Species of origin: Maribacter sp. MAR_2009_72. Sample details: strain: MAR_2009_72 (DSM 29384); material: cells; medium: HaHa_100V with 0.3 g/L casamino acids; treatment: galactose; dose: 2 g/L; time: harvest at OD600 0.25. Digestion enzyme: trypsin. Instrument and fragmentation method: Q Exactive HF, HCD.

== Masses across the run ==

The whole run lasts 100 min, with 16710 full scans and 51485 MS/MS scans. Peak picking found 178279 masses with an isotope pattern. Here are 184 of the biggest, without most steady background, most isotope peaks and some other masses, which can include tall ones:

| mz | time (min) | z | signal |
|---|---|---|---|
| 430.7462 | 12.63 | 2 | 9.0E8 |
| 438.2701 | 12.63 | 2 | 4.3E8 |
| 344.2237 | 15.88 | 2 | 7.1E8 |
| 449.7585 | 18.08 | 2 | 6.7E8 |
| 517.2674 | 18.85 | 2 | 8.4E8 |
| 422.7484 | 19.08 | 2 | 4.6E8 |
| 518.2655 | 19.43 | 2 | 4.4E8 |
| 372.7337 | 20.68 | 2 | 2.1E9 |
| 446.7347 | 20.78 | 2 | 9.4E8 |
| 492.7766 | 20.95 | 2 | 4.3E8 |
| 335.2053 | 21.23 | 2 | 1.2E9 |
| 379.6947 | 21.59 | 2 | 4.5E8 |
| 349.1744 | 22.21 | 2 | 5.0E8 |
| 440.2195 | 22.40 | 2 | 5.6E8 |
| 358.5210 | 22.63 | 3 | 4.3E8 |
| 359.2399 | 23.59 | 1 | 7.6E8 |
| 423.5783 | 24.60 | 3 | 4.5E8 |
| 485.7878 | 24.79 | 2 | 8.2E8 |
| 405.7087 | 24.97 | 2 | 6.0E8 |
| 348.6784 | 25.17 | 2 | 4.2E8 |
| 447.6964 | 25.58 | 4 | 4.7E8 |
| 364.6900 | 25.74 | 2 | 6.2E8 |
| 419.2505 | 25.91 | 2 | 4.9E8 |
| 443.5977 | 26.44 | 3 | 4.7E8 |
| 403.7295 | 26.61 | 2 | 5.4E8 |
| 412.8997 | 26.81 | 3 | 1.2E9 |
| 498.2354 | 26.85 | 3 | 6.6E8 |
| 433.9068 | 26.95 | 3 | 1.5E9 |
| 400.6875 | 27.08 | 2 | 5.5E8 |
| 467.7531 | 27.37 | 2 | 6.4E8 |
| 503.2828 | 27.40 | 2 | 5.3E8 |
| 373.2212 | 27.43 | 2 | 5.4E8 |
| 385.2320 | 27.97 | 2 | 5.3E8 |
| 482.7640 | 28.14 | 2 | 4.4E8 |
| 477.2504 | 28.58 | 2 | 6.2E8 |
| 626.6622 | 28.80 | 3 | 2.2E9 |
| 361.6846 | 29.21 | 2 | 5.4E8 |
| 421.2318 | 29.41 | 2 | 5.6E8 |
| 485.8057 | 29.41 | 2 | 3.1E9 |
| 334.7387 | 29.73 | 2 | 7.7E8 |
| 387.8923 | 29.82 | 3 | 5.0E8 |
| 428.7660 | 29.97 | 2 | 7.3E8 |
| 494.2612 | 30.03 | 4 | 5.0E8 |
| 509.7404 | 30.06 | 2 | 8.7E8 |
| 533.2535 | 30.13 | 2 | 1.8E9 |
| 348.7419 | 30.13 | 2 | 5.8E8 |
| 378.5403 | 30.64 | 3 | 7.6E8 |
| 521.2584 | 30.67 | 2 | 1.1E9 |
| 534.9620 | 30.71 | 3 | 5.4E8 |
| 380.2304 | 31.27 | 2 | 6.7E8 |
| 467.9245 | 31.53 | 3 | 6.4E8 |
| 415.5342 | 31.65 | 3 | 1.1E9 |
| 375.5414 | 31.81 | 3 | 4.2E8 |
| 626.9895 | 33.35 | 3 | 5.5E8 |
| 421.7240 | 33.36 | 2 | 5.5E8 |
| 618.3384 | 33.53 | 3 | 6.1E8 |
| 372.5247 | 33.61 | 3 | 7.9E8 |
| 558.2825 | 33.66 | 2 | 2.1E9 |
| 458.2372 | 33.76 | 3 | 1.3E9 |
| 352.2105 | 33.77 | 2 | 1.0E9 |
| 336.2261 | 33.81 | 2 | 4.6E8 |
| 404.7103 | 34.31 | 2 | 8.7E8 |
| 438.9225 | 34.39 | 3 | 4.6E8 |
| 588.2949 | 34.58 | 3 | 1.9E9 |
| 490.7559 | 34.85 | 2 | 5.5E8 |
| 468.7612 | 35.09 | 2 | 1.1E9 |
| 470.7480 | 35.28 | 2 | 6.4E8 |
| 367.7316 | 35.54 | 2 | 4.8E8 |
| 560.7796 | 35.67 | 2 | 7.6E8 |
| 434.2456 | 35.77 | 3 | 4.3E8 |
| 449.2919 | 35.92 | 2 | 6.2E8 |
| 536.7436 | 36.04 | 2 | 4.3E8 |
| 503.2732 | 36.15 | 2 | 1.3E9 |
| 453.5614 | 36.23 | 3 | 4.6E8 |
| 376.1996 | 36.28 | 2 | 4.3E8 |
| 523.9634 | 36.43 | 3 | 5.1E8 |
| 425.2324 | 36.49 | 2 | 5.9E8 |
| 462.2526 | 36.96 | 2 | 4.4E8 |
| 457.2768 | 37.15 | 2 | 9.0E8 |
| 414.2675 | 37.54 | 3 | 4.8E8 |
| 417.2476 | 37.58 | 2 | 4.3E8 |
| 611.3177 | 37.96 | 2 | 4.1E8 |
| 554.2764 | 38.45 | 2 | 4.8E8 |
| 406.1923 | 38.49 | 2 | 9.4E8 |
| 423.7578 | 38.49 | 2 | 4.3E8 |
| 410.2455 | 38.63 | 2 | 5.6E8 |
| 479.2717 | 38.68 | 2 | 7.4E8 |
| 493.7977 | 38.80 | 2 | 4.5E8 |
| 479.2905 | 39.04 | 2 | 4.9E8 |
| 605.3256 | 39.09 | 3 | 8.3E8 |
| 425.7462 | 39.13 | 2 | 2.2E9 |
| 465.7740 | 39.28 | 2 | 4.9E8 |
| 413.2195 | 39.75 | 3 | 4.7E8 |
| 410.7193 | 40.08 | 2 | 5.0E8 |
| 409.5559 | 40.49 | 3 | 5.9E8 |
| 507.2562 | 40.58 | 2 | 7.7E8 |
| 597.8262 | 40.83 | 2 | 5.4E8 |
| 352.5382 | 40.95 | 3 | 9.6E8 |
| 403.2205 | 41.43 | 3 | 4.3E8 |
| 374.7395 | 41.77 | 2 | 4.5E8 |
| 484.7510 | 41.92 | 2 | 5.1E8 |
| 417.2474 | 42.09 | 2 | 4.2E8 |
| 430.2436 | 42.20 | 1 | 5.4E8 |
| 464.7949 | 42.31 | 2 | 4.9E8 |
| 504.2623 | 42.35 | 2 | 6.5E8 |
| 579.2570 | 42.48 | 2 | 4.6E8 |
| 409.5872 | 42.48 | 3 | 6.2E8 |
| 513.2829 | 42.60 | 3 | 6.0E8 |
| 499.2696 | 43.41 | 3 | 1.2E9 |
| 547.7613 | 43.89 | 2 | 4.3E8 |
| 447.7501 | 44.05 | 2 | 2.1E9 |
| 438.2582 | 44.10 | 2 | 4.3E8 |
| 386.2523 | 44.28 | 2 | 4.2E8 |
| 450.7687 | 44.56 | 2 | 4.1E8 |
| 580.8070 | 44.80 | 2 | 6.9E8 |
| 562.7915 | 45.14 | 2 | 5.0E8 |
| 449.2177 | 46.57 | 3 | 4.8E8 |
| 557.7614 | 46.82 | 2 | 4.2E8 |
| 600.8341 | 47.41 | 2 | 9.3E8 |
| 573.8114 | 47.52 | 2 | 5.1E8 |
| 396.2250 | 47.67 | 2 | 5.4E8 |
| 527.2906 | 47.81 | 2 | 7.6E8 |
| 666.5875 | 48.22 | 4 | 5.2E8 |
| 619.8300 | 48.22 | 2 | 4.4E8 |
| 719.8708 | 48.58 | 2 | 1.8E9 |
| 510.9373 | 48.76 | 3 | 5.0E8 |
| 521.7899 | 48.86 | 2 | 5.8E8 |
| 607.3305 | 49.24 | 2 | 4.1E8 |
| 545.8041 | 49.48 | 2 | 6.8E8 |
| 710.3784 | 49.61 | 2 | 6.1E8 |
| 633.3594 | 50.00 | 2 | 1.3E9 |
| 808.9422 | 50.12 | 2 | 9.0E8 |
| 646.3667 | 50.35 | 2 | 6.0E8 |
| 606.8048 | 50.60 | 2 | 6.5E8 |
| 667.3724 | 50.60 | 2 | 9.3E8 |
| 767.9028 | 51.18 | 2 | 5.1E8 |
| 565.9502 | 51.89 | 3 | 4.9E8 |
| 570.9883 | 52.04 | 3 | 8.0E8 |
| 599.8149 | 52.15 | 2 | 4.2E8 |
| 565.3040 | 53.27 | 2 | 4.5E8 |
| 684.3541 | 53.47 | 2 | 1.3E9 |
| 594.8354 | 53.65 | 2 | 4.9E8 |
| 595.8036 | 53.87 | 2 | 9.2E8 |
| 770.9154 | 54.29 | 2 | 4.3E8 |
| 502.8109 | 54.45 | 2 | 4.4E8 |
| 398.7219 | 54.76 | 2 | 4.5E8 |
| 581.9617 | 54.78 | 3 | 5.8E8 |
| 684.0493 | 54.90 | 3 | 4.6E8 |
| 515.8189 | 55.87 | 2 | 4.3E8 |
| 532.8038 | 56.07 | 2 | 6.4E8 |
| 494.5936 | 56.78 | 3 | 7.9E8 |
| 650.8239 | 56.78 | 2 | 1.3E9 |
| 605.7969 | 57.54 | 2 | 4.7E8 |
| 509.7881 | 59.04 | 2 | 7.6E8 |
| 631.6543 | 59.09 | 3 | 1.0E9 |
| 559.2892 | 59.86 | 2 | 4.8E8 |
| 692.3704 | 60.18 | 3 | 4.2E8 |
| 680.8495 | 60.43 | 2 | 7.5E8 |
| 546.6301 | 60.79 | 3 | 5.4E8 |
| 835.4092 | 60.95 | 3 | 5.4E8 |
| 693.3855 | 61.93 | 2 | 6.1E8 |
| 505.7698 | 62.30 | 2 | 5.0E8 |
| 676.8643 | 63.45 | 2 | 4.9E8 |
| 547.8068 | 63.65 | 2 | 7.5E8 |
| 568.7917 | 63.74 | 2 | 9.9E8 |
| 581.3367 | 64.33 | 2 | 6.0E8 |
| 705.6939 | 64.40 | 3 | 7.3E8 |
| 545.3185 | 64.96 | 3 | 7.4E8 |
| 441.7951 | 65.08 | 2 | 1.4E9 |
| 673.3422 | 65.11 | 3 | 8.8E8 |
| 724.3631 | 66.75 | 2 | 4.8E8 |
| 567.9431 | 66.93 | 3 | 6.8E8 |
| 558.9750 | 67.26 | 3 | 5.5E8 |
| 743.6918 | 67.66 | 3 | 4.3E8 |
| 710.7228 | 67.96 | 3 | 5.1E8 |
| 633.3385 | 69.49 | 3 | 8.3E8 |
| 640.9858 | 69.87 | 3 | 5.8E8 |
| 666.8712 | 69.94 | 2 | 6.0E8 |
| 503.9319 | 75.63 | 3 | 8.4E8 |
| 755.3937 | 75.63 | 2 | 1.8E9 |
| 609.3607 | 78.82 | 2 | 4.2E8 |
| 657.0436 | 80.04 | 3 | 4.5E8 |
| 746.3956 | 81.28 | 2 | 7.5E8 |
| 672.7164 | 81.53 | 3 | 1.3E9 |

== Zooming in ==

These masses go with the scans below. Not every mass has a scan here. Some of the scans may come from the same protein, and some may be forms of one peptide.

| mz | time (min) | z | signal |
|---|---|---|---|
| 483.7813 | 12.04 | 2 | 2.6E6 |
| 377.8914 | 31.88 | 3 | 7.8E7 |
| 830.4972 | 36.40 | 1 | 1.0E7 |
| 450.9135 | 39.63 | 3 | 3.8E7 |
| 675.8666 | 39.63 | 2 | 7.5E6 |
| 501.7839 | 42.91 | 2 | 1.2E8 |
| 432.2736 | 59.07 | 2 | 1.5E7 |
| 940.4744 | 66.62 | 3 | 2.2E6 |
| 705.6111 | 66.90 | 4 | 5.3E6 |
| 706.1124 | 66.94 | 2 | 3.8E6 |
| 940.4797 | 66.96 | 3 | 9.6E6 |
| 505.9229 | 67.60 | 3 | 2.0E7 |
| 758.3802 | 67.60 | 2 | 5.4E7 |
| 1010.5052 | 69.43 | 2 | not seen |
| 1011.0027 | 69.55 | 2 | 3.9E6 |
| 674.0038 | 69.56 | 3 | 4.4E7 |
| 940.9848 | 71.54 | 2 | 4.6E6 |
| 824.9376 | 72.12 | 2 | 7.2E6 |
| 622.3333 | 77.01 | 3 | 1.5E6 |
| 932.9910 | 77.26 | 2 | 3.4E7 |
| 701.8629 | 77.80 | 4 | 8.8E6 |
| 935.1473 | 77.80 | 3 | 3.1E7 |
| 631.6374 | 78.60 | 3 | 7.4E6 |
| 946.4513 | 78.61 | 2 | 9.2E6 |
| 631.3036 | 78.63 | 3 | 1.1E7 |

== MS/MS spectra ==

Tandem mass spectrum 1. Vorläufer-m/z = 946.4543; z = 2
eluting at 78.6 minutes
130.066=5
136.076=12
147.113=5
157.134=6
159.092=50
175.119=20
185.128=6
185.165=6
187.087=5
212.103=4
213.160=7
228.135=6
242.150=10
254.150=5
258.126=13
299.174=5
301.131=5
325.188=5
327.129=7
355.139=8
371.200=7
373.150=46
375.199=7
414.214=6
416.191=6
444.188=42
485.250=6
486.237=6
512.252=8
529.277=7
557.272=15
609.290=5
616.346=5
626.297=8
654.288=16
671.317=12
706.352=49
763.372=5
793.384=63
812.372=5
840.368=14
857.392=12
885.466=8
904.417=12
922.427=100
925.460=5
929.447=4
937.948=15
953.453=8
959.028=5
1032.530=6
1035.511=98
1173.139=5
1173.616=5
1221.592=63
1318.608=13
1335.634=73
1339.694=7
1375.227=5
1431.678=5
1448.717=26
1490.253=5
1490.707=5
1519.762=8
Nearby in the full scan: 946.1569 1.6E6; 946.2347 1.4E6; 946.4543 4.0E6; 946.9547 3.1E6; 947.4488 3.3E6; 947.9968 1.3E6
Interpretation: ADWALNWIESPSFAER (99%)
Protein: ribonucleoside-diphosphate reductase (SAMN05192540_1339, A0A1H4LKT8, Maribacter dokdonensis)
Labelled peaks:
  157.134 int. AL-CO
  159.092 imm. W
  175.119 y1
  185.128 int. AL
  228.135 int. LN
  258.126 int. WA
  299.174 int. ALN
  301.131 int. NW
  355.139 b3-H2O
  373.150 b3
  375.199 y3
  414.214 int. LNW
  416.191 a4
  444.188 b4
  485.250 int. WALN
  486.237 int. DWAL
  529.277 a5
  557.272 b5
  654.288 b6-NH3
  671.317 b6
  706.352 y6
  793.384 y7
  840.368 b7-NH3
  857.392 b7
  904.417 y8-H2O
  922.427 y8
  937.948 precursor-NH3++
  953.453 b8-NH3
  1035.511 y9
  1221.592 y10
  1318.608 y11-NH3
  1335.634 y11
  1431.678 y12-NH3
  1448.717 y12
  1519.762 y13

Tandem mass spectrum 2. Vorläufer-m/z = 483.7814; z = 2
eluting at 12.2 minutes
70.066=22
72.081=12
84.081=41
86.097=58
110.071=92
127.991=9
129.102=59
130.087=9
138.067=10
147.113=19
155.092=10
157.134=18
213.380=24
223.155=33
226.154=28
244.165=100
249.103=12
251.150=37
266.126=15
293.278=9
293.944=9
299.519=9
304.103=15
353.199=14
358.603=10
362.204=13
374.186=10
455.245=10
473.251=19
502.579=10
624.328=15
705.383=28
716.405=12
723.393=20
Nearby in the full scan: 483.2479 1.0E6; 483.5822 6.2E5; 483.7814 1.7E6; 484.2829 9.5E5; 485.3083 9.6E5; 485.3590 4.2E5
Interpretation: HLMNKVPK (99%)
Protein: ribonucleoside-diphosphate reductase (SAMN05192540_1339, A0A1H4LKT8, Maribacter dokdonensis)
Labelled peaks:
  70.066 imm. P
  72.081 imm. V
  84.081 imm. K-NH3
  86.097 imm. L/I
  110.071 imm. H
  129.102 y1-H2O
  130.087 y1-NH3
  147.113 y1
  223.155 a2
  226.154 y2-H2O
  244.165 y2
  251.150 b2
  353.199 b6-H2O++
  362.204 b6++
  374.186 int. MNK
  473.251 int. MNKV
  624.328 b5
  705.383 b6-H2O
  716.405 y6
  723.393 b6

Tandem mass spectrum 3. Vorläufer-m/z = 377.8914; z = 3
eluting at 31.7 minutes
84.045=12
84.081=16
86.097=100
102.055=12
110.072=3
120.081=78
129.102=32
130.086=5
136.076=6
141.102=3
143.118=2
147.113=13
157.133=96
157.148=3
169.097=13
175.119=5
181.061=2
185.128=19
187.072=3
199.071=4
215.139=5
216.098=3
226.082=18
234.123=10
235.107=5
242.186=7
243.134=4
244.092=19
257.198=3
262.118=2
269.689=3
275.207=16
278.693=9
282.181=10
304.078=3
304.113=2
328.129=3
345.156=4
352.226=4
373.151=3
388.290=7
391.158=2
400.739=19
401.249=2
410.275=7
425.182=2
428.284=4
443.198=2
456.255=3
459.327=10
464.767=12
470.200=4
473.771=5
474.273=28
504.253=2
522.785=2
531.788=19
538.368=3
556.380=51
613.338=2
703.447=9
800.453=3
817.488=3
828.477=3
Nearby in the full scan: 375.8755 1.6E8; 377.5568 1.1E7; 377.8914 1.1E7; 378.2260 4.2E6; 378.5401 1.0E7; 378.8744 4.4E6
Interpretation: AIENFPAIKK via the M+1 peak (70%); or ALENFPAIKK via the M+1 peak (30%)
Protein: ribonucleoside-diphosphate reductase (SAMN05192540_1339, A0A1H4LKT8, Maribacter dokdonensis)
Labelled peaks (top candidate):
  84.045 imm. E-H2O
  84.081 imm. K-NH3
  86.097 imm. L/I
  102.055 imm. E
  120.081 imm. F
  129.102 y1-H2O
  130.086 y1-NH3
  141.102 int. PA-CO
  147.113 y1
  157.133 a2
  169.097 int. PA
  185.128 b2
  215.139 int. IE-CO
  216.098 int. EN-CO
  226.082 int. EN-H2O
  234.123 int. NF-CO
  242.186 int. IK
  243.134 int. IE
  244.092 int. EN
  257.198 y2-H2O
  262.118 int. NF
  275.207 y2
  278.693 y5++
  282.181 int. PAI
  352.226 y6++
  373.151 int. ENF-H2O
  388.290 y3
  391.158 int. ENF
  400.739 y7-NH3++
  410.275 int. PAIK
  459.327 y4
  464.767 y8-H2O++
  473.771 y8++
  474.273 y8++ isotope
  556.380 y5
  703.447 y6
  817.488 y7

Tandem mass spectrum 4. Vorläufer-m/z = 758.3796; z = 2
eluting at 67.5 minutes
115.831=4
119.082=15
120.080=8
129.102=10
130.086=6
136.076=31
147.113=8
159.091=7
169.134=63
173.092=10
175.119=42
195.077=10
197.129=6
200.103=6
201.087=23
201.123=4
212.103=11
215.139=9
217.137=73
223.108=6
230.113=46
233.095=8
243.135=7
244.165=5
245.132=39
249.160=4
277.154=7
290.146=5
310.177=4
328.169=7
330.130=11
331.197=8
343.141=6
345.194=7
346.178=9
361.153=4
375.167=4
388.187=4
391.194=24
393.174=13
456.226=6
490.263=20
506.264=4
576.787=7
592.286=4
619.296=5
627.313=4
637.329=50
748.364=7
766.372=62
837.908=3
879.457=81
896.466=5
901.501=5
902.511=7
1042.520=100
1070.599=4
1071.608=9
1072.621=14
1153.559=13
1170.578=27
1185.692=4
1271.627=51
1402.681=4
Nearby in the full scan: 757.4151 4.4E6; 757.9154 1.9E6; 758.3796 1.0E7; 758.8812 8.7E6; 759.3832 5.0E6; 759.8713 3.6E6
Interpretation: LMTQYLEFVTDR (99%)
Protein: ribonucleoside-diphosphate reductase (SAMN05192540_1339, A0A1H4LKT8, Maribacter dokdonensis)
Labelled peaks:
  120.080 imm. F
  136.076 imm. Y
  175.119 y1
  201.123 int. VT
  212.103 int. TQ-H2O
  215.139 int. LE-CO
  217.137 a2
  230.113 int. TQ
  233.095 int. MT
  243.135 int. LE
  245.132 b2
  249.160 int. YL-CO
  277.154 int. YL
  290.146 y2
  328.169 b3-H2O
  343.141 int. MTQ-H2O
  346.178 b3
  361.153 int. MTQ
  375.167 int. TQY-H2O
  391.194 y3
  393.174 int. TQY
  456.226 b4-H2O
  490.263 y4
  506.264 int. TQYL
  576.787 y9-H2O++
  619.296 b5-H2O
  627.313 y10-H2O++
  637.329 y5
  748.364 y6-H2O
  766.372 y6
  879.457 y7
  1042.520 y8
  1153.559 y9-NH3
  1170.578 y9
  1271.627 y10

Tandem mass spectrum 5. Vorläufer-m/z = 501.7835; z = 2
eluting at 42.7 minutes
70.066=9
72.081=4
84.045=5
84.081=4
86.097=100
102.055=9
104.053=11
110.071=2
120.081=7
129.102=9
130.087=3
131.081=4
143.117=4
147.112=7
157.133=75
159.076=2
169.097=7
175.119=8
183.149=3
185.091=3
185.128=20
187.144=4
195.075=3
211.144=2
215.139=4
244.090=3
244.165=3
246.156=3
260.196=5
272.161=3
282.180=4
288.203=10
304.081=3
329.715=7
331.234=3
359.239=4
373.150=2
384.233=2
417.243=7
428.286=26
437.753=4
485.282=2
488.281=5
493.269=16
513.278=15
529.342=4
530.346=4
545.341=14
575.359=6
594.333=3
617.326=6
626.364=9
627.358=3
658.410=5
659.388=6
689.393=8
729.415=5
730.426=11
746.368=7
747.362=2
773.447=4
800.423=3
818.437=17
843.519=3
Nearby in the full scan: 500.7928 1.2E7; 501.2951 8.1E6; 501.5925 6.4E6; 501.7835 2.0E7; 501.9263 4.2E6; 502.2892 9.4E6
Interpretation: AIENFPAIK (70%); or ALENFPAIK (25%)
Protein: ribonucleoside-diphosphate reductase (SAMN05192540_1339, A0A1H4LKT8, Maribacter dokdonensis)
Labelled peaks (top candidate):
  70.066 imm. P
  84.045 imm. E-H2O
  84.081 imm. K-NH3
  86.097 imm. L/I
  102.055 imm. E
  120.081 imm. F
  129.102 y1-H2O
  130.087 y1-NH3
  147.112 y1
  157.133 a2
  169.097 int. PA
  185.128 b2
  244.090 int. EN
  260.196 y2
  282.180 int. PAI
  331.234 y3
  428.286 y4
  493.269 precursor-NH3++
  575.359 y5
  689.393 y6
  800.423 y7-H2O
  818.437 y7
Probable second peptide in the scan: RVQEIMEEELAR, 3+, precursor 501.59. Ions: y1 175.119, y2 246.156, y3 359.239, b3 384.233, y4 488.281, b4 513.278, y5 617.326, b5 626.364, y6 746.368

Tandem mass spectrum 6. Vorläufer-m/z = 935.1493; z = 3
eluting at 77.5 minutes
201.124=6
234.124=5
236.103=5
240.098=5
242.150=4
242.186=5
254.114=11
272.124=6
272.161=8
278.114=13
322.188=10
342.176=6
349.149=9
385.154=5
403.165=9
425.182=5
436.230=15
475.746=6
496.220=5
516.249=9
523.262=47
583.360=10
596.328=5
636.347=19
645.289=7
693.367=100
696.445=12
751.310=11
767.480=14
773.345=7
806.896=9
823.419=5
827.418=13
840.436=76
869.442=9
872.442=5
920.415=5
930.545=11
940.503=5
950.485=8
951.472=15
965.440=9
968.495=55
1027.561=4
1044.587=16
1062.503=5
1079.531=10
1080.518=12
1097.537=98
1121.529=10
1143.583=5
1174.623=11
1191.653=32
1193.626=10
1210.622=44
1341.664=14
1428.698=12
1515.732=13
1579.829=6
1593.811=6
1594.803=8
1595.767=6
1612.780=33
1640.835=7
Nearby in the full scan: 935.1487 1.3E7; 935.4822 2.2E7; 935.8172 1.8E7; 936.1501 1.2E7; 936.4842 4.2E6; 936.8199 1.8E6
Interpretation: LKNVQLAYNFPSSMIEQFGLSNFR (99%)
Labelled peaks:
  201.124 int. LS
  242.150 int. QL
  242.186 b2
  254.114 int. PSS-H2O
  272.124 int. PSS
  278.114 int. YN
  322.188 y2
  342.176 int. NVQ
  349.149 int. AYN
  403.165 int. PSSM
  425.182 int. YNF
  436.230 y3
  475.746 y8-H2O++
  496.220 int. AYNF
  516.249 int. PSSMI
  523.262 y4
  583.360 b5
  596.328 b10++
  636.347 y5
  645.289 int. PSSMIE
  693.367 y6
  696.445 b6
  767.480 b7
  806.896 y14++
  840.436 y7
  930.545 b8
  950.485 y8-H2O
  951.472 y8-NH3
  968.495 y8
  1027.561 b9-NH3
  1044.587 b9
  1079.531 y9-H2O
  1080.518 y9-NH3
  1097.537 y9
  1174.623 b10-NH3
  1191.653 b10
  1210.622 y10
  1341.664 y11
  1428.698 y12
  1515.732 y13
  1593.811 b14
  1594.803 b14 isotope
  1595.767 y14-NH3
  1612.780 y14

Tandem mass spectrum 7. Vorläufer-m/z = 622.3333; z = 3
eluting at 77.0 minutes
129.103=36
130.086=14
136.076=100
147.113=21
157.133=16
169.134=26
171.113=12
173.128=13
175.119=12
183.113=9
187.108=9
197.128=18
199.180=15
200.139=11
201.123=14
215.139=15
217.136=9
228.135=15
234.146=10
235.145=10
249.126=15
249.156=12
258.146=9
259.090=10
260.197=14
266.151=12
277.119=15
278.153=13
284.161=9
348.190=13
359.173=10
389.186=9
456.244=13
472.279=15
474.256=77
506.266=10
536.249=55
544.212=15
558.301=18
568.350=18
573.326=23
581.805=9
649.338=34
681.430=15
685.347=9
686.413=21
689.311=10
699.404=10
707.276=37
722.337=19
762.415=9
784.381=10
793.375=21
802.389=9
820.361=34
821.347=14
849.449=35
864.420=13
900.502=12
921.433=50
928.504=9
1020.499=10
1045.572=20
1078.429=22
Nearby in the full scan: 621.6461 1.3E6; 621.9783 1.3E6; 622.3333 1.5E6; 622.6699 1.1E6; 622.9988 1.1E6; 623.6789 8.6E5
Interpretation: EFITESLPVSLIGMNSK (90%)
Protein: ribonucleoside-diphosphate reductase (SAMN05192540_1339, A0A1H4LKT8, Maribacter dokdonensis)
Labelled peaks:
  129.103 y1-H2O
  130.086 y1-NH3
  147.113 y1
  234.146 y2
  249.126 a2
  266.151 int. PVS-H2O
  277.119 b2
  284.161 int. PVS
  348.190 y3
  536.249 y5
  649.338 y6
  689.311 b6-H2O
  762.415 y7
  802.389 b7-H2O
  849.449 y8
  1045.572 y10
Probable second peptide in the scan: HGFSDYLEEVLVPTEK, 3+, precursor 621.64. Ions: y4 474.256, b5 544.212, y5 573.326, y6 686.413, b6 707.276, b7 820.361

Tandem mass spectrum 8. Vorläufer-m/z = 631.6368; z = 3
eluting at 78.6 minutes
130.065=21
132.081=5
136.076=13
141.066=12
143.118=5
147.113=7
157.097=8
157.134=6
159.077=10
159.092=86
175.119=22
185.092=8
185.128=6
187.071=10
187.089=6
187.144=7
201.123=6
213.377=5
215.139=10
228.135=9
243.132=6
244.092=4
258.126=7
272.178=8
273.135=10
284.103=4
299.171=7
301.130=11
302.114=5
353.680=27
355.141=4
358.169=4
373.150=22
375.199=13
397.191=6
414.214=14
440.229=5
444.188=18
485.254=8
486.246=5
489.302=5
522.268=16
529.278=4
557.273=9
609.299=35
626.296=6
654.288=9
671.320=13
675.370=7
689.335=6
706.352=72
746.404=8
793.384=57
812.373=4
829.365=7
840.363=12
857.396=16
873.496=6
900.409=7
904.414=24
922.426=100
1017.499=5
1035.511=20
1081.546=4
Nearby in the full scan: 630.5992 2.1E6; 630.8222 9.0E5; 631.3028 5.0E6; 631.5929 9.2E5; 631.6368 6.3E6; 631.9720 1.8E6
Interpretation: ADWALNWIESPSFAER via the M+1 peak (99%)
Protein: ribonucleoside-diphosphate reductase (SAMN05192540_1339, A0A1H4LKT8, Maribacter dokdonensis)
Labelled peaks:
  157.097 int. SP-CO
  157.134 int. AL-CO
  159.077 a2
  159.092 imm. W
  175.119 y1
  185.092 int. SP
  185.128 int. AL
  187.071 b2
  215.139 int. IE-CO
  228.135 int. LN
  243.132 int. IE
  258.126 int. WA
  273.135 int. NW-CO
  299.171 int. ALN
  301.130 int. NW
  302.114 int. DW
  353.680 y6++
  355.141 b3-H2O
  358.169 y3-NH3
  373.150 b3
  375.199 y3
  414.214 int. LNW
  444.188 b4
  485.254 int. WALN
  522.268 y4
  529.278 a5
  557.273 b5
  609.299 y5
  654.288 b6-NH3
  671.320 b6
  706.352 y6
  793.384 y7
  840.363 b7-NH3
  857.396 b7
  904.414 y8-H2O
  922.426 y8
  1017.499 y9-H2O
  1035.511 y9

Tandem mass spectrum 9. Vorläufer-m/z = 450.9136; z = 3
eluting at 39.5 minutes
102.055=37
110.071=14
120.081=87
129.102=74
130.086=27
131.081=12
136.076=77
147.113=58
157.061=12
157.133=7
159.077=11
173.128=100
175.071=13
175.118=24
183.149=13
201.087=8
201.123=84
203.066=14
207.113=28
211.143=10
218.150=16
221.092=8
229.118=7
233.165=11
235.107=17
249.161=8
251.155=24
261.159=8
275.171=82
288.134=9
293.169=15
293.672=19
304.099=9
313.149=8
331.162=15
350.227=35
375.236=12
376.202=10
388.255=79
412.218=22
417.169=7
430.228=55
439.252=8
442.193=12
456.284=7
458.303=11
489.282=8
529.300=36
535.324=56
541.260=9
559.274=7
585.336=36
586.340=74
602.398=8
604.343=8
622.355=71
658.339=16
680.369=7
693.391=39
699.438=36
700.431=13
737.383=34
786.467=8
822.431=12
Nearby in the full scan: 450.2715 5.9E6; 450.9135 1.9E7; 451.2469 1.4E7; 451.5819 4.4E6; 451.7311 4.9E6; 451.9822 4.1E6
Interpretation: SDKVVEASFLGAK (99%)
Labelled peaks:
  102.055 imm. E
  120.081 imm. F
  129.102 y1-H2O
  130.086 y1-NH3
  131.081 int. AS-CO
  147.113 y1
  159.077 int. AS
  175.071 a2
  201.087 int. EA
  201.123 y2-NH3
  203.066 b2
  207.113 int. SF-CO
  218.150 y2
  229.118 int. VE
  233.165 int. FL-CO
  235.107 int. SF
  261.159 int. FL
  275.171 y3
  313.149 b3-H2O
  331.162 b3
  388.255 y4
  412.218 b4-H2O
  430.228 b4
  456.284 int. KVVE
  529.300 b5
  535.324 y5
  604.343 y6-H2O
  622.355 y6
  658.339 b6
  693.391 y7
  822.431 y8

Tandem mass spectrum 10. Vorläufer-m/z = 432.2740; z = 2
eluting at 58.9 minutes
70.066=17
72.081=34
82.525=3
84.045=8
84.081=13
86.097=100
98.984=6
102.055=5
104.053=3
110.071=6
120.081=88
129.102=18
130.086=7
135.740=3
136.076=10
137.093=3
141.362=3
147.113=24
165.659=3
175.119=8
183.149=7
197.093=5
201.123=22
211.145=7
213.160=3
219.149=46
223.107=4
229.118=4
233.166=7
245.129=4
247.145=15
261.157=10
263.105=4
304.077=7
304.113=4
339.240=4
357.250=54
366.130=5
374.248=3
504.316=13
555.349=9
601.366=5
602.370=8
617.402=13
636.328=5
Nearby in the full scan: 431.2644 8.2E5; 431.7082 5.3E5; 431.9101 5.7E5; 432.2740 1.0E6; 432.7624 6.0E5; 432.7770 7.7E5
Interpretation: FVIFPIK (95%)
Protein: ribonucleoside-diphosphate reductase (SAMN05192540_1339, A0A1H4LKT8, Maribacter dokdonensis)
Labelled peaks:
  70.066 imm. P
  72.081 imm. V
  84.081 imm. K-NH3
  86.097 imm. L/I
  120.081 imm. F
  129.102 y1-H2O
  130.086 y1-NH3
  147.113 y1
  183.149 int. PI-CO
  211.145 int. PI
  213.160 int. VI
  219.149 a2
  233.166 int. IF-CO
  245.129 int. FP
  247.145 b2
  261.157 int. IF
  339.240 y3-H2O
  357.250 y3
  504.316 y4
  617.402 y5

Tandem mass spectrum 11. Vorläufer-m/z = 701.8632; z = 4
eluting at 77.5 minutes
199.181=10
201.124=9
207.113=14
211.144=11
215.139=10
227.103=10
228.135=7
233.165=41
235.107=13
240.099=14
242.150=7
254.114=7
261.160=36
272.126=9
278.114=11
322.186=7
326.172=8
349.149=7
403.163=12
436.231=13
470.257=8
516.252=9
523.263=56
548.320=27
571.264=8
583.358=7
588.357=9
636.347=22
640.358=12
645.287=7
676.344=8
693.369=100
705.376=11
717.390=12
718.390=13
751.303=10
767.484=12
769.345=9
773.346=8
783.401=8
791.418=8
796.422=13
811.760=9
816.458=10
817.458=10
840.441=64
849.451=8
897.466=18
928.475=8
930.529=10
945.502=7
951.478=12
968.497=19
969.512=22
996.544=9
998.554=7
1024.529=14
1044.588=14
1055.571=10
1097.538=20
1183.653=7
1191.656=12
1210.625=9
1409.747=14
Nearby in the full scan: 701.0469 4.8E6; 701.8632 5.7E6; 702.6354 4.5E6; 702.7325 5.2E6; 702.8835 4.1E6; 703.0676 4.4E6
Interpretation: LKNVQLAYNFPSSMIEQFGLSNFR via the M+1 peak (99%)
Labelled peaks:
  201.124 int. LS
  207.113 int. AY-CO
  228.135 int. VQ
  235.107 int. AY
  242.150 int. QL
  254.114 int. PSS-H2O
  272.126 int. PSS
  278.114 int. YN
  322.186 y2
  349.149 int. AYN
  403.163 int. PSSM
  436.231 y3
  516.252 int. PSSMI
  523.263 y4
  583.358 b5
  636.347 y5
  676.344 y6-NH3
  693.369 y6
  767.484 b7
  840.441 y7
  951.478 y8-NH3
  968.497 y8
  1044.588 b9
  1097.538 y9
  1191.656 b10
  1210.625 y10

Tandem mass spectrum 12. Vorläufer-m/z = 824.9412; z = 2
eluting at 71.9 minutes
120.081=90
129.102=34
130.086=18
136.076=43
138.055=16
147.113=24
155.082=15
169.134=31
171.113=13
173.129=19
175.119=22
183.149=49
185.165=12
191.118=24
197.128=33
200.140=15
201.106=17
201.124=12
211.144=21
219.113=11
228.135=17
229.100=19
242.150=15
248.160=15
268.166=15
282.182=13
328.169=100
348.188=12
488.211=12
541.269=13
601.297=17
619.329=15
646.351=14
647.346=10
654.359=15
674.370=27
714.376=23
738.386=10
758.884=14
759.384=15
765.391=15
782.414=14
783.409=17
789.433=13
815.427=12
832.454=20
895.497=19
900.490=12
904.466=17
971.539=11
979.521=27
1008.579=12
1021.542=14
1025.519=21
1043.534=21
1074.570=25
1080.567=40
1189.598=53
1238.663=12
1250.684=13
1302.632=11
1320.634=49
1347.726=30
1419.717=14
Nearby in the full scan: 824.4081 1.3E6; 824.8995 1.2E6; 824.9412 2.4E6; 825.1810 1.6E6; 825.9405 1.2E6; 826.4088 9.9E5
Interpretation: GLMPGLTFSNE[+14.0157]LISR (80%); or anything else (20%)
Protein: ribonucleoside-diphosphate reductase (SAMN05192540_1339, A0A1H4LKT8, Maribacter dokdonensis), if the peptide is right
Labelled peaks:
  120.081 imm. F
  171.113 b2
  175.119 y1
  268.166 int. PGL
  674.370 y12++
  815.427 y7-NH3
  832.454 y7
  904.466 b9
  979.521 y8
  1080.567 y9
  1250.684 y11
  1347.726 y12

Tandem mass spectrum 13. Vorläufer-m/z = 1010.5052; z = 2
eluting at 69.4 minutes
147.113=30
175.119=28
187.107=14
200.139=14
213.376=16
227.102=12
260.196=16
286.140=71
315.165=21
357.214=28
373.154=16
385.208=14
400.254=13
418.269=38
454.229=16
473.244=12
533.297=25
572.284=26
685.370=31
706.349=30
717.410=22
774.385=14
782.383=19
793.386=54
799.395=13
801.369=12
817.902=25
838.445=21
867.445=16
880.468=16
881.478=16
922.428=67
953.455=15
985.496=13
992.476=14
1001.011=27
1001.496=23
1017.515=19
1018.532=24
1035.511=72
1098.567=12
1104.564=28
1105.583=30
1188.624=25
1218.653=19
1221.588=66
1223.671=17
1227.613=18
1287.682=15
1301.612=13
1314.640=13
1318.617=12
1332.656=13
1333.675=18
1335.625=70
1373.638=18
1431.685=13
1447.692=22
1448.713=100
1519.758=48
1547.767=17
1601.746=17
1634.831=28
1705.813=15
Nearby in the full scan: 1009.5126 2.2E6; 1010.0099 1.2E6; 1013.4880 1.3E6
Compared with scan 1, the neutral mass is about 128.10 Da heavier. Shared peaks include scan 1's y6, y7, y8, y9, y10, y11, y12 and y13. Shifted by that mass: scan 1's b4 to 572.284 (b5 here), b5 to 685.370 (b6 here), b7 to 985.496 (b8 here).
Interpretation: KADWALNWIESPSFAER (99%)
Protein: ribonucleoside-diphosphate reductase (SAMN05192540_1339, A0A1H4LKT8, Maribacter dokdonensis)
Labelled peaks:
  175.119 y1
  200.139 b2
  315.165 b3
  572.284 b5
  685.370 b6
  706.349 y6
  782.383 b7-NH3
  793.386 y7
  799.395 b7
  922.428 y8
  985.496 b8
  1001.496 precursor-H2O++
  1017.515 y9-H2O
  1035.511 y9
  1098.567 b9
  1221.588 y10
  1227.613 b10
  1314.640 b11
  1318.617 y11-NH3
  1335.625 y11
  1431.685 y12-NH3
  1448.713 y12
  1519.758 y13
  1705.813 y14
Probable second peptide in the scan: LGDVSVDDLSHYAIDGTIK, 2+, precursor 1009.51. Ions: y1 147.113, y2 260.196, b3 286.140, b4 385.208, y7 717.410, y10 1104.564

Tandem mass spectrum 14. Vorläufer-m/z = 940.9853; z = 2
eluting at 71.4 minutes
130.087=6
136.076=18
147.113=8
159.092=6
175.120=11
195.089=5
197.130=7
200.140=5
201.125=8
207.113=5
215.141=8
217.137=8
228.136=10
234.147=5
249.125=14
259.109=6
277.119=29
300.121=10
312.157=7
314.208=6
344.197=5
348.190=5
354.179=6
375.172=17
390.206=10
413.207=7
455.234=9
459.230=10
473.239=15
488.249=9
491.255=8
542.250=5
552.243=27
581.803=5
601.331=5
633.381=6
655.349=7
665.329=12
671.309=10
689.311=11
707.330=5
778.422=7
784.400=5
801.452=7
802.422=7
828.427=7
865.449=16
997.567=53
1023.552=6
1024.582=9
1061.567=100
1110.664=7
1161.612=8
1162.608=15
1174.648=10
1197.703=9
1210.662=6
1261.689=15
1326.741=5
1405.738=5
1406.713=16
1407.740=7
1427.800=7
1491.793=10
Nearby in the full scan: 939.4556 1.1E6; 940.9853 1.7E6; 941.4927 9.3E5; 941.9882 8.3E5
Relative to scan 7, this peptide measures about 15.98 Da heavier. The peaks in common include scan 7's b2, y1, y2 and y3. Moved by the same mass: that scan's y6 to 665.329, y10 to 1061.567.
Interpretation: EFITESLPVSLIGM[+15.9949]NSK (99%)
Protein: ribonucleoside-diphosphate reductase (SAMN05192540_1339, A0A1H4LKT8, Maribacter dokdonensis)
Labelled peaks:
  130.087 y1-NH3
  147.113 y1
  197.130 int. PV
  201.125 int. SL
  215.141 int. IT
  234.147 y2
  249.125 a2
  259.109 b2-H2O
  277.119 b2
  314.208 int. SLI
  348.190 y3
  390.206 b3
  473.239 b4-H2O
  488.249 y5-CH4SO
  491.255 b4
  552.243 y5
  601.331 y6-CH4SO
  665.329 y6
  689.311 b6-H2O
  707.330 b6
  778.422 y7
  801.452 y8-CH4SO
  865.449 y8
  997.567 y10-CH4SO
  1061.567 y10
  1110.664 y11-CH4SO
  1174.648 y11
  1261.689 y12
  1326.741 y13-CH4SO
  1491.793 y14

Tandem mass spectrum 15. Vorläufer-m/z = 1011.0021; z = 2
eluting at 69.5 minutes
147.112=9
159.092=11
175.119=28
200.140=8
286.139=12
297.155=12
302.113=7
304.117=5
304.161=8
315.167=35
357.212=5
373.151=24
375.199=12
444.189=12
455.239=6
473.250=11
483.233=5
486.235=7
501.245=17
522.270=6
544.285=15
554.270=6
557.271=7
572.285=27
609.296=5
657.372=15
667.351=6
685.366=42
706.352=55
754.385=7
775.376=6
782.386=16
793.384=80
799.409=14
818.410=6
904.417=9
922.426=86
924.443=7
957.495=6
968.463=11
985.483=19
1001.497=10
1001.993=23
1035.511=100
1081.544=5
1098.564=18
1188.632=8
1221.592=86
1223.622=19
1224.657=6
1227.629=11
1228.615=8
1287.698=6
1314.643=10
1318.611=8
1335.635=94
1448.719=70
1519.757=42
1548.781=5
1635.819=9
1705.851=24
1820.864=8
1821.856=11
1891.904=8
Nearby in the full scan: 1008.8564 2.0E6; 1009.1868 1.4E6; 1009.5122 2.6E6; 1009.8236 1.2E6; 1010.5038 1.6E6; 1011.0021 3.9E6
Interpretation: KADWALNWIESPSFAER via the M+1 peak (99%)
Protein: ribonucleoside-diphosphate reductase (SAMN05192540_1339, A0A1H4LKT8, Maribacter dokdonensis)
Labelled peaks:
  159.092 imm. W
  175.119 y1
  200.140 b2
  297.155 b3-H2O
  302.113 int. DW
  304.161 y2
  315.167 b3
  373.151 int. ADW
  375.199 y3
  444.189 int. ADWA
  473.250 a4
  483.233 b4-H2O
  486.235 int. DWAL
  501.245 b4
  522.270 y4
  544.285 a5
  554.270 b5-H2O
  572.285 b5
  609.296 y5
  657.372 a6
  667.351 b6-H2O
  685.366 b6
  706.352 y6
  775.376 y7-H2O
  782.386 b7-NH3
  793.384 y7
  799.409 b7
  904.417 y8-H2O
  922.426 y8
  957.495 a8
  968.463 b8-NH3
  985.483 b8
  1001.497 precursor-H2O++
  1001.993 precursor-NH3++
  1035.511 y9
  1081.544 b9-NH3
  1098.564 b9
  1221.592 y10
  1227.629 b10
  1314.643 b11
  1318.611 y11-NH3
  1335.635 y11
  1448.719 y12
  1519.757 y13
  1705.851 y14
  1820.864 y15
  1821.856 y15 isotope
  1891.904 y16

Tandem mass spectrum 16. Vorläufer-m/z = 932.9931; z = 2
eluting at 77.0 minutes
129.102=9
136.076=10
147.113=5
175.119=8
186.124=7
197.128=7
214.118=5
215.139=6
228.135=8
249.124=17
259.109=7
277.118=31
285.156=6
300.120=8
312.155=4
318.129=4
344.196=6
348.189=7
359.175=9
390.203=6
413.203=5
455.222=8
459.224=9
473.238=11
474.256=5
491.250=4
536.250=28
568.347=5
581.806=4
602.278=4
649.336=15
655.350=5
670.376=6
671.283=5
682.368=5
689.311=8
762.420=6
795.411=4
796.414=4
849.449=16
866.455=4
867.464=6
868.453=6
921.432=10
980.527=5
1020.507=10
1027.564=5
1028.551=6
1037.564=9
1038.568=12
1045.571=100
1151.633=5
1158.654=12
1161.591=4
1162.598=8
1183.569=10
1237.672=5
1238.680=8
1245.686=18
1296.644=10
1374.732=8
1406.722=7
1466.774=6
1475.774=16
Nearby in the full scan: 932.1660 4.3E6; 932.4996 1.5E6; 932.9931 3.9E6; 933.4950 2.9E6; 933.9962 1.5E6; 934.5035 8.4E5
The same neutral mass as scan 7, in a different charge state and at about the same time. The peaks in common include scan 7's b2, y1, y3, y5, y6, y7, y8 and y10.
Interpretation: EFITESLPVSLIGMNSK (99%)
Protein: ribonucleoside-diphosphate reductase (SAMN05192540_1339, A0A1H4LKT8, Maribacter dokdonensis)
Labelled peaks:
  129.102 y1-H2O
  147.113 y1
  197.128 int. PV
  215.139 int. IT
  249.124 a2
  259.109 b2-H2O
  277.118 b2
  300.120 int. TES-H2O
  318.129 int. TES
  348.189 y3
  390.203 b3
  473.238 b4-H2O
  491.250 b4
  536.250 y5
  602.278 b5-H2O
  649.336 y6
  689.311 b6-H2O
  762.420 y7
  849.449 y8
  1027.564 y10-H2O
  1028.551 y10-NH3
  1045.571 y10
  1158.654 y11
  1245.686 y12
  1374.732 y13
  1475.774 y14

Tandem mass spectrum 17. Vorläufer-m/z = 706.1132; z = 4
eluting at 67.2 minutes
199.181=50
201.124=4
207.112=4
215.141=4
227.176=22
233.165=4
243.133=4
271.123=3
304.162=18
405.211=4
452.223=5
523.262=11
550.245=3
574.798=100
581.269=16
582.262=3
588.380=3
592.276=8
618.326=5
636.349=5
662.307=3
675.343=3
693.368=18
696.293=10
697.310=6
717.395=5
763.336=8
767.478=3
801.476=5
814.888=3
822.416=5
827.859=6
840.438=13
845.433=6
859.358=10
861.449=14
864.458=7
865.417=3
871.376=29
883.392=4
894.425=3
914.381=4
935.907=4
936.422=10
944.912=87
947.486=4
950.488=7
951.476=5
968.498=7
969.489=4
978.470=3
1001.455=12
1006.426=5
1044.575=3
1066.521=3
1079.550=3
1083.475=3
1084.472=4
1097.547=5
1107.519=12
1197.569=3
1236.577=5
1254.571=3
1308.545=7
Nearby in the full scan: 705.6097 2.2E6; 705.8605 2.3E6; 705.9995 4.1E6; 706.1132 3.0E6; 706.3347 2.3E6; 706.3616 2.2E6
Interpretation: LKNVQLAYNFPSSM[+15.9949]IEQFGLSNFR via the M+2 peak (90%)
Labelled peaks:
  523.262 y4
  636.349 y5
  693.368 y6
  767.478 b7
  814.888 y14++
  822.416 y7-H2O
  840.438 y7
  950.488 y8-H2O
  951.476 y8-NH3
  968.498 y8
  1044.575 b9
  1097.547 y9

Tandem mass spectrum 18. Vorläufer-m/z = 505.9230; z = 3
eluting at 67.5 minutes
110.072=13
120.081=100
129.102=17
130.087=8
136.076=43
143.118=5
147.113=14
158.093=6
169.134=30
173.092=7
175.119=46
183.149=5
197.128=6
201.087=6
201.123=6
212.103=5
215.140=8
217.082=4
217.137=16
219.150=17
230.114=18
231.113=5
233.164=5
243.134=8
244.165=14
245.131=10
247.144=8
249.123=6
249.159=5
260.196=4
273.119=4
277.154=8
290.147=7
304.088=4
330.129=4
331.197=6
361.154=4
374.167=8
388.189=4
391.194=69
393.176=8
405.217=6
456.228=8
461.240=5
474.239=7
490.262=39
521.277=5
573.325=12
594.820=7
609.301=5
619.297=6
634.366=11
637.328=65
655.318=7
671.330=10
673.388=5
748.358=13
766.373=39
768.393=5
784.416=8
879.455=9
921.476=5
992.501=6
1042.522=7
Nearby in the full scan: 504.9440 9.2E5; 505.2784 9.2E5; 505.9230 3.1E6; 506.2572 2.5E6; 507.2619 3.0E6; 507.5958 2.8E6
The same neutral mass as scan 4, in a different charge state and at about the same time. Recurring here: that scan's y1, y2, y3, y4, y5, y6, y7 and y8.
Interpretation: LMTQYLEFVTDR (99%)
Protein: ribonucleoside-diphosphate reductase (SAMN05192540_1339, A0A1H4LKT8, Maribacter dokdonensis)
Labelled peaks:
  120.081 imm. F
  136.076 imm. Y
  158.093 y1-NH3
  175.119 y1
  201.123 int. VT
  212.103 int. TQ-H2O
  215.140 int. LE-CO
  217.082 int. TD
  217.137 a2
  219.150 int. FV-CO
  230.114 int. TQ
  243.134 int. LE
  245.131 b2
  247.144 int. FV
  249.159 int. YL-CO
  273.119 y2-NH3
  277.154 int. YL
  290.147 y2
  361.154 int. MTQ
  374.167 y3-NH3
  391.194 y3
  393.176 int. TQY
  405.217 int. QYL
  456.228 b4-H2O
  474.239 b4
  490.262 y4
  619.297 b5-H2O
  637.328 y5
  748.358 y6-H2O
  766.373 y6
  879.455 y7
  1042.522 y8

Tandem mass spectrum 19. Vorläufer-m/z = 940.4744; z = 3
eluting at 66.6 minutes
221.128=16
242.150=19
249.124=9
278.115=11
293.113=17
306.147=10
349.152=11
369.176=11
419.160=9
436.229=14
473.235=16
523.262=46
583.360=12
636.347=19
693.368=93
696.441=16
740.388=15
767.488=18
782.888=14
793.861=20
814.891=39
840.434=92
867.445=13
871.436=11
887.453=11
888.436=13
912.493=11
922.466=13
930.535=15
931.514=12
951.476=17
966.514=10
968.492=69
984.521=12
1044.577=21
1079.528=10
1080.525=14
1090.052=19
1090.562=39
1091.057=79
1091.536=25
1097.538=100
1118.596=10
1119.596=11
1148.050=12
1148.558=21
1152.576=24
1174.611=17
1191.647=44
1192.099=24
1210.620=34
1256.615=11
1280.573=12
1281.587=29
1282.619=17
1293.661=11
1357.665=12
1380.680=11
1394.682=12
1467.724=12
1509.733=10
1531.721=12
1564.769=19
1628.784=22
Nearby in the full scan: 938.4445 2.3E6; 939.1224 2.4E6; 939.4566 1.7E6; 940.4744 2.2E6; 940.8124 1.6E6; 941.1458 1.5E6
Against scan 6, this peptide measures about 15.98 Da heavier. The peaks in common include scan 6's y3, y4, y5, y6, y7, y8, y9 and y10. Moved by the same mass, divided by the ion's charge: that scan's y11 to 1357.665, y13 to 1531.721, y14 to 1628.784, y14++ to 814.891.
Interpretation: LKNVQLAYNFPSSM[+15.9949]IEQFGLSNFR (99%)
Labelled peaks:
  242.150 int. QL
  278.115 int. YN
  349.152 int. AYN
  419.160 int. PSSM[+15.9949]
  436.229 y3
  523.262 y4
  583.360 b5
  636.347 y5
  693.368 y6
  696.441 b6
  767.488 b7
  782.888 y14-CH4SO++
  814.891 y14++
  840.434 y7
  888.436 y15++
  930.535 b8
  951.476 y8-NH3
  968.492 y8
  1044.577 b9
  1079.528 y9-H2O
  1080.525 y9-NH3
  1097.538 y9
  1174.611 b10-NH3
  1191.647 b10
  1210.620 y10
  1293.661 y11-CH4SO
  1357.665 y11
  1467.724 y13-CH4SO
  1531.721 y13
  1564.769 y14-CH4SO
  1628.784 y14

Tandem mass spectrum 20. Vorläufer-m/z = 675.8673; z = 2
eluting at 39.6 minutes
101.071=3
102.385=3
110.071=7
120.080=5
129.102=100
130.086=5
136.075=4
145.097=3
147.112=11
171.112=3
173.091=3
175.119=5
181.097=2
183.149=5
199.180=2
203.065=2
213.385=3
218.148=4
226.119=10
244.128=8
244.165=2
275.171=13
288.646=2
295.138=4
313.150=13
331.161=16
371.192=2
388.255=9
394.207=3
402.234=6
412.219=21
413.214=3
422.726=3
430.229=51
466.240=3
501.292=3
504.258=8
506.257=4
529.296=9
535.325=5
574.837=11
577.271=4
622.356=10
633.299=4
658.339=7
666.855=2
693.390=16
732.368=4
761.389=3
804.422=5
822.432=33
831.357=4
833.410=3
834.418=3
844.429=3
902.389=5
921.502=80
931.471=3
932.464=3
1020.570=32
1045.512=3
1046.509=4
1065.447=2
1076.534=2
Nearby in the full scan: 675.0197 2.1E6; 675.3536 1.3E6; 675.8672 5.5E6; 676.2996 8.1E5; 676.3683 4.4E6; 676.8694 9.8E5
The same neutral mass as scan 9, in a different charge state and at about the same time. The peaks in common include scan 9's y1, y2, y3, y4, y5, y6, y7 and y8.
Interpretation: SDKVVEASFLGAK (99%)
Labelled peaks:
  120.080 imm. F
  129.102 y1-H2O
  130.086 y1-NH3
  147.112 y1
  171.112 int. LG
  203.065 b2
  218.148 y2
  244.128 int. DK
  275.171 y3
  313.150 b3-H2O
  331.161 b3
  388.255 y4
  402.234 a4
  412.219 b4-H2O
  430.229 b4
  529.296 b5
  535.325 y5
  574.837 y11++
  622.356 y6
  658.339 b6
  666.855 precursor-H2O++
  693.390 y7
  804.422 y8-H2O
  822.432 y8
  921.502 y9
  1020.570 y10

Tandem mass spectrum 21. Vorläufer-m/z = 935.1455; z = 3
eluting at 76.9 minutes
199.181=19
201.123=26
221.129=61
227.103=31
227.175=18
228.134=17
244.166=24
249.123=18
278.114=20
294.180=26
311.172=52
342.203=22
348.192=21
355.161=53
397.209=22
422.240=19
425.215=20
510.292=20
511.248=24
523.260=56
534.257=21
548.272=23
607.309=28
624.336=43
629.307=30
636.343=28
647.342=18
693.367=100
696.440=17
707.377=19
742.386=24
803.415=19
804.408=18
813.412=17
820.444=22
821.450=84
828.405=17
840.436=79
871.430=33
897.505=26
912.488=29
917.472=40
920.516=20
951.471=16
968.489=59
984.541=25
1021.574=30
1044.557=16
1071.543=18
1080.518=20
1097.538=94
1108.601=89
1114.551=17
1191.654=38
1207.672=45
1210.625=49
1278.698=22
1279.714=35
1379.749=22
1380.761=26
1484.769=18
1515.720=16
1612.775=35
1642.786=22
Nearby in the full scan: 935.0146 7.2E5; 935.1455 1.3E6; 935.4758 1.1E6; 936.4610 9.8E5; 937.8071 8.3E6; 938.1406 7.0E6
Same precursor as scan 6. Recurring here: that scan's y5, y6, y7, y8, y9, y10, y13 and y14.
Interpretation: LKNVQLAYNFPSSMIEQFGLSNFR (90%)
Labelled peaks:
  348.192 int. LAY
  523.260 y4
  636.343 y5
  693.367 y6
  696.440 b6
  840.436 y7
  871.430 y15-H2O++
  951.471 y8-NH3
  968.489 y8
  1080.518 y9-NH3
  1097.538 y9
  1191.654 b10
  1210.625 y10
  1515.720 y13
  1612.775 y14
Probable second peptide in the scan: LIDFTAVSTVGGTALQFK, 2+, precursor 934.51. Ions: b2 227.175, y2 294.180, b3 342.203, y3 422.240, y8 821.450, y9 920.516, y11 1108.601, y12 1207.672, y13 1278.698, y14 1379.749

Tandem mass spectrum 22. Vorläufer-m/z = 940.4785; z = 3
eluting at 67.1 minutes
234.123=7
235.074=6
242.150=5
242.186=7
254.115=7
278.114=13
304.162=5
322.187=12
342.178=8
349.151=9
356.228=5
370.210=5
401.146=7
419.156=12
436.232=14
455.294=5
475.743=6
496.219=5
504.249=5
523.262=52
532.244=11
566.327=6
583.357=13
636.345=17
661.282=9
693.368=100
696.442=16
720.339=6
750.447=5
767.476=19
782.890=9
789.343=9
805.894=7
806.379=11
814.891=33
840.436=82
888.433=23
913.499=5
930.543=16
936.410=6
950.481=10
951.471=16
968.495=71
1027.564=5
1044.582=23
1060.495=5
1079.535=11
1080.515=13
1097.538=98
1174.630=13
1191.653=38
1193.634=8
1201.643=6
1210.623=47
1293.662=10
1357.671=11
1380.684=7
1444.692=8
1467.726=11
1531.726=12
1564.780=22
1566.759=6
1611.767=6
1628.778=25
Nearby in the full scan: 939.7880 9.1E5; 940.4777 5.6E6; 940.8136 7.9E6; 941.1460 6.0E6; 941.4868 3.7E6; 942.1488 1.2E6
The same precursor as scan 19. The peaks in common include that scan's y8, y9, y10, y11, y13, y14, y14++ and y15++.
Interpretation: LKNVQLAYNFPSSM[+15.9949]IEQFGLSNFR (99%)
Labelled peaks:
  235.074 int. SM[+15.9949]
  242.150 int. QL
  242.186 b2
  278.114 int. YN
  322.187 y2
  342.178 int. NVQ
  349.151 int. AYN
  356.228 b3
  419.156 int. PSSM[+15.9949]
  436.232 y3
  455.294 b4
  475.743 y8-H2O++
  496.219 int. AYNF
  523.262 y4
  532.244 int. PSSM[+15.9949]I
  566.327 b5-NH3
  583.357 b5
  636.345 y5
  661.282 int. PSSM[+15.9949]IE
  693.368 y6
  696.442 b6
  750.447 b7-NH3
  767.476 b7
  782.890 y14-CH4SO++
  805.894 y14-H2O++
  806.379 y14-NH3++
  814.891 y14++
  840.436 y7
  888.433 y15++
  930.543 b8
  950.481 y8-H2O
  951.471 y8-NH3
  968.495 y8
  1027.564 b9-NH3
  1044.582 b9
  1079.535 y9-H2O
  1080.515 y9-NH3
  1097.538 y9
  1174.630 b10-NH3
  1191.653 b10
  1210.623 y10
  1293.662 y11-CH4SO
  1357.671 y11
  1380.684 y12-CH4SO
  1444.692 y12
  1467.726 y13-CH4SO
  1531.726 y13
  1564.780 y14-CH4SO
  1611.767 y14-NH3
  1628.778 y14

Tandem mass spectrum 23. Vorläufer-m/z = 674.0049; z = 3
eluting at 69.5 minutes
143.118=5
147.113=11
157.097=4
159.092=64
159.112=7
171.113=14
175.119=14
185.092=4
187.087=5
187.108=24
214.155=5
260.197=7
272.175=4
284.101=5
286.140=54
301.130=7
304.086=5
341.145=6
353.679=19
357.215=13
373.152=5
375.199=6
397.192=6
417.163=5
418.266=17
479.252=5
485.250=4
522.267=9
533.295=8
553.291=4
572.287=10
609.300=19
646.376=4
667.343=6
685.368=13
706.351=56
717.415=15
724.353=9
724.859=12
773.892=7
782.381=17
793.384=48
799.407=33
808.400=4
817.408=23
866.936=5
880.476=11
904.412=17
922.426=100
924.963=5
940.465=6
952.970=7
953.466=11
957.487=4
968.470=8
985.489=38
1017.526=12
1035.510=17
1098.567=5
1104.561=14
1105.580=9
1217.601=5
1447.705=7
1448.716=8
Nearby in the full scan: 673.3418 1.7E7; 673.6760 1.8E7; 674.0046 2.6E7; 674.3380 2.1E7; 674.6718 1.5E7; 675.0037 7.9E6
Same neutral mass as scan 13, at another charge and at about the same time. Recurring here: that scan's b8, b9, y1, y6, y7, y8, y9 and y12.
Interpretation: KADWALNWIESPSFAER (99%)
Protein: ribonucleoside-diphosphate reductase (SAMN05192540_1339, A0A1H4LKT8, Maribacter dokdonensis)
Labelled peaks:
  157.097 int. SP-CO
  159.092 imm. W
  175.119 y1
  185.092 int. SP
  301.130 int. NW
  353.679 y6++
  373.152 int. ADW
  375.199 y3
  397.192 y7++
  485.250 int. WALN
  522.267 y4
  572.287 b5
  609.300 y5
  685.368 b6
  706.351 y6
  724.859 y12++
  782.381 b7-NH3
  793.384 y7
  799.407 b7
  904.412 y8-H2O
  922.426 y8
  968.470 b8-NH3
  985.489 b8
  1035.510 y9
  1098.567 b9
  1448.716 y12
Probable second peptide in the scan: LGDVSVDDLSHYAIDGTIK, 3+, precursor 673.34. Ions: y1 147.113, b2 171.113, y2 260.197, b3 286.140, y4 418.266, y5 533.295, y6 646.376, y7 717.415, y8 880.476, y10 1104.561, y13 1447.705

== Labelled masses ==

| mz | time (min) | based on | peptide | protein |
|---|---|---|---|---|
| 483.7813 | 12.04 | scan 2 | HLMNKVPK | ribonucleoside-diphosphate reductase (A0A1H4LKT8) |
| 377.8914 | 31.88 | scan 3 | AIENFPAIKK via the M+1 peak (I or L uncertain) | ribonucleoside-diphosphate reductase (A0A1H4LKT8) |
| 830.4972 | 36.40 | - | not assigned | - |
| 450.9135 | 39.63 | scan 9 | SDKVVEASFLGAK | - |
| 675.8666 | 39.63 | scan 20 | SDKVVEASFLGAK | - |
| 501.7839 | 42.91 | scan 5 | AIENFPAIK (I or L uncertain) | ribonucleoside-diphosphate reductase (A0A1H4LKT8) |
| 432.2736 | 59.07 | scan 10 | FVIFPIK | ribonucleoside-diphosphate reductase (A0A1H4LKT8) |
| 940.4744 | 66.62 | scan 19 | LKNVQLAYNFPSSM[+15.9949]IEQFGLSNFR | - |
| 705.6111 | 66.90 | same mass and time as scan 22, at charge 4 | LKNVQLAYNFPSSM[+15.9949]IEQFGLSNFR | - |
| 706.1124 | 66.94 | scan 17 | LKNVQLAYNFPSSM[+15.9949]IEQFGLSNFR via the M+2 peak | - |
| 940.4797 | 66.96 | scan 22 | LKNVQLAYNFPSSM[+15.9949]IEQFGLSNFR | - |
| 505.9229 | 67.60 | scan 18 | LMTQYLEFVTDR | ribonucleoside-diphosphate reductase (A0A1H4LKT8) |
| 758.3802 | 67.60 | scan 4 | LMTQYLEFVTDR | ribonucleoside-diphosphate reductase (A0A1H4LKT8) |
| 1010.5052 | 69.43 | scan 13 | KADWALNWIESPSFAER | ribonucleoside-diphosphate reductase (A0A1H4LKT8) |
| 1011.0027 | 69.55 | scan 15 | KADWALNWIESPSFAER via the M+1 peak | ribonucleoside-diphosphate reductase (A0A1H4LKT8) |
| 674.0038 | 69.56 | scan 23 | KADWALNWIESPSFAER | ribonucleoside-diphosphate reductase (A0A1H4LKT8) |
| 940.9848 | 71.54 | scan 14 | EFITESLPVSLIGM[+15.9949]NSK | ribonucleoside-diphosphate reductase (A0A1H4LKT8) |
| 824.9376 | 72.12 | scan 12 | GLMPGLTFSNE[+14.0157]LISR (uncertain) | ribonucleoside-diphosphate reductase (A0A1H4LKT8), if the peptide is right |
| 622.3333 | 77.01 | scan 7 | EFITESLPVSLIGMNSK | ribonucleoside-diphosphate reductase (A0A1H4LKT8) |
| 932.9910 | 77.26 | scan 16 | EFITESLPVSLIGMNSK | ribonucleoside-diphosphate reductase (A0A1H4LKT8) |
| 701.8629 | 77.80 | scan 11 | LKNVQLAYNFPSSMIEQFGLSNFR via the M+1 peak | - |
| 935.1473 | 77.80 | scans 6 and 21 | LKNVQLAYNFPSSMIEQFGLSNFR | - |
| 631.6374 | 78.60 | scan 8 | ADWALNWIESPSFAER via the M+1 peak | ribonucleoside-diphosphate reductase (A0A1H4LKT8) |
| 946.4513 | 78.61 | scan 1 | ADWALNWIESPSFAER | ribonucleoside-diphosphate reductase (A0A1H4LKT8) |
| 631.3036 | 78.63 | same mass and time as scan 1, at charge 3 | ADWALNWIESPSFAER | ribonucleoside-diphosphate reductase (A0A1H4LKT8) |

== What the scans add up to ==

- Scans 1, 2, 3, 4, 5, 7, 8, 10, 13, 14, 15, 16, 18 and 23: 8 peptides of ribonucleoside-diphosphate reductase (SAMN05192540_1339, A0A1H4LKT8, Maribacter dokdonensis). These scans cover residues 16-22, 133-159, 215-222 and 238-266 of its 328 residues. Scan 12 may belong here too.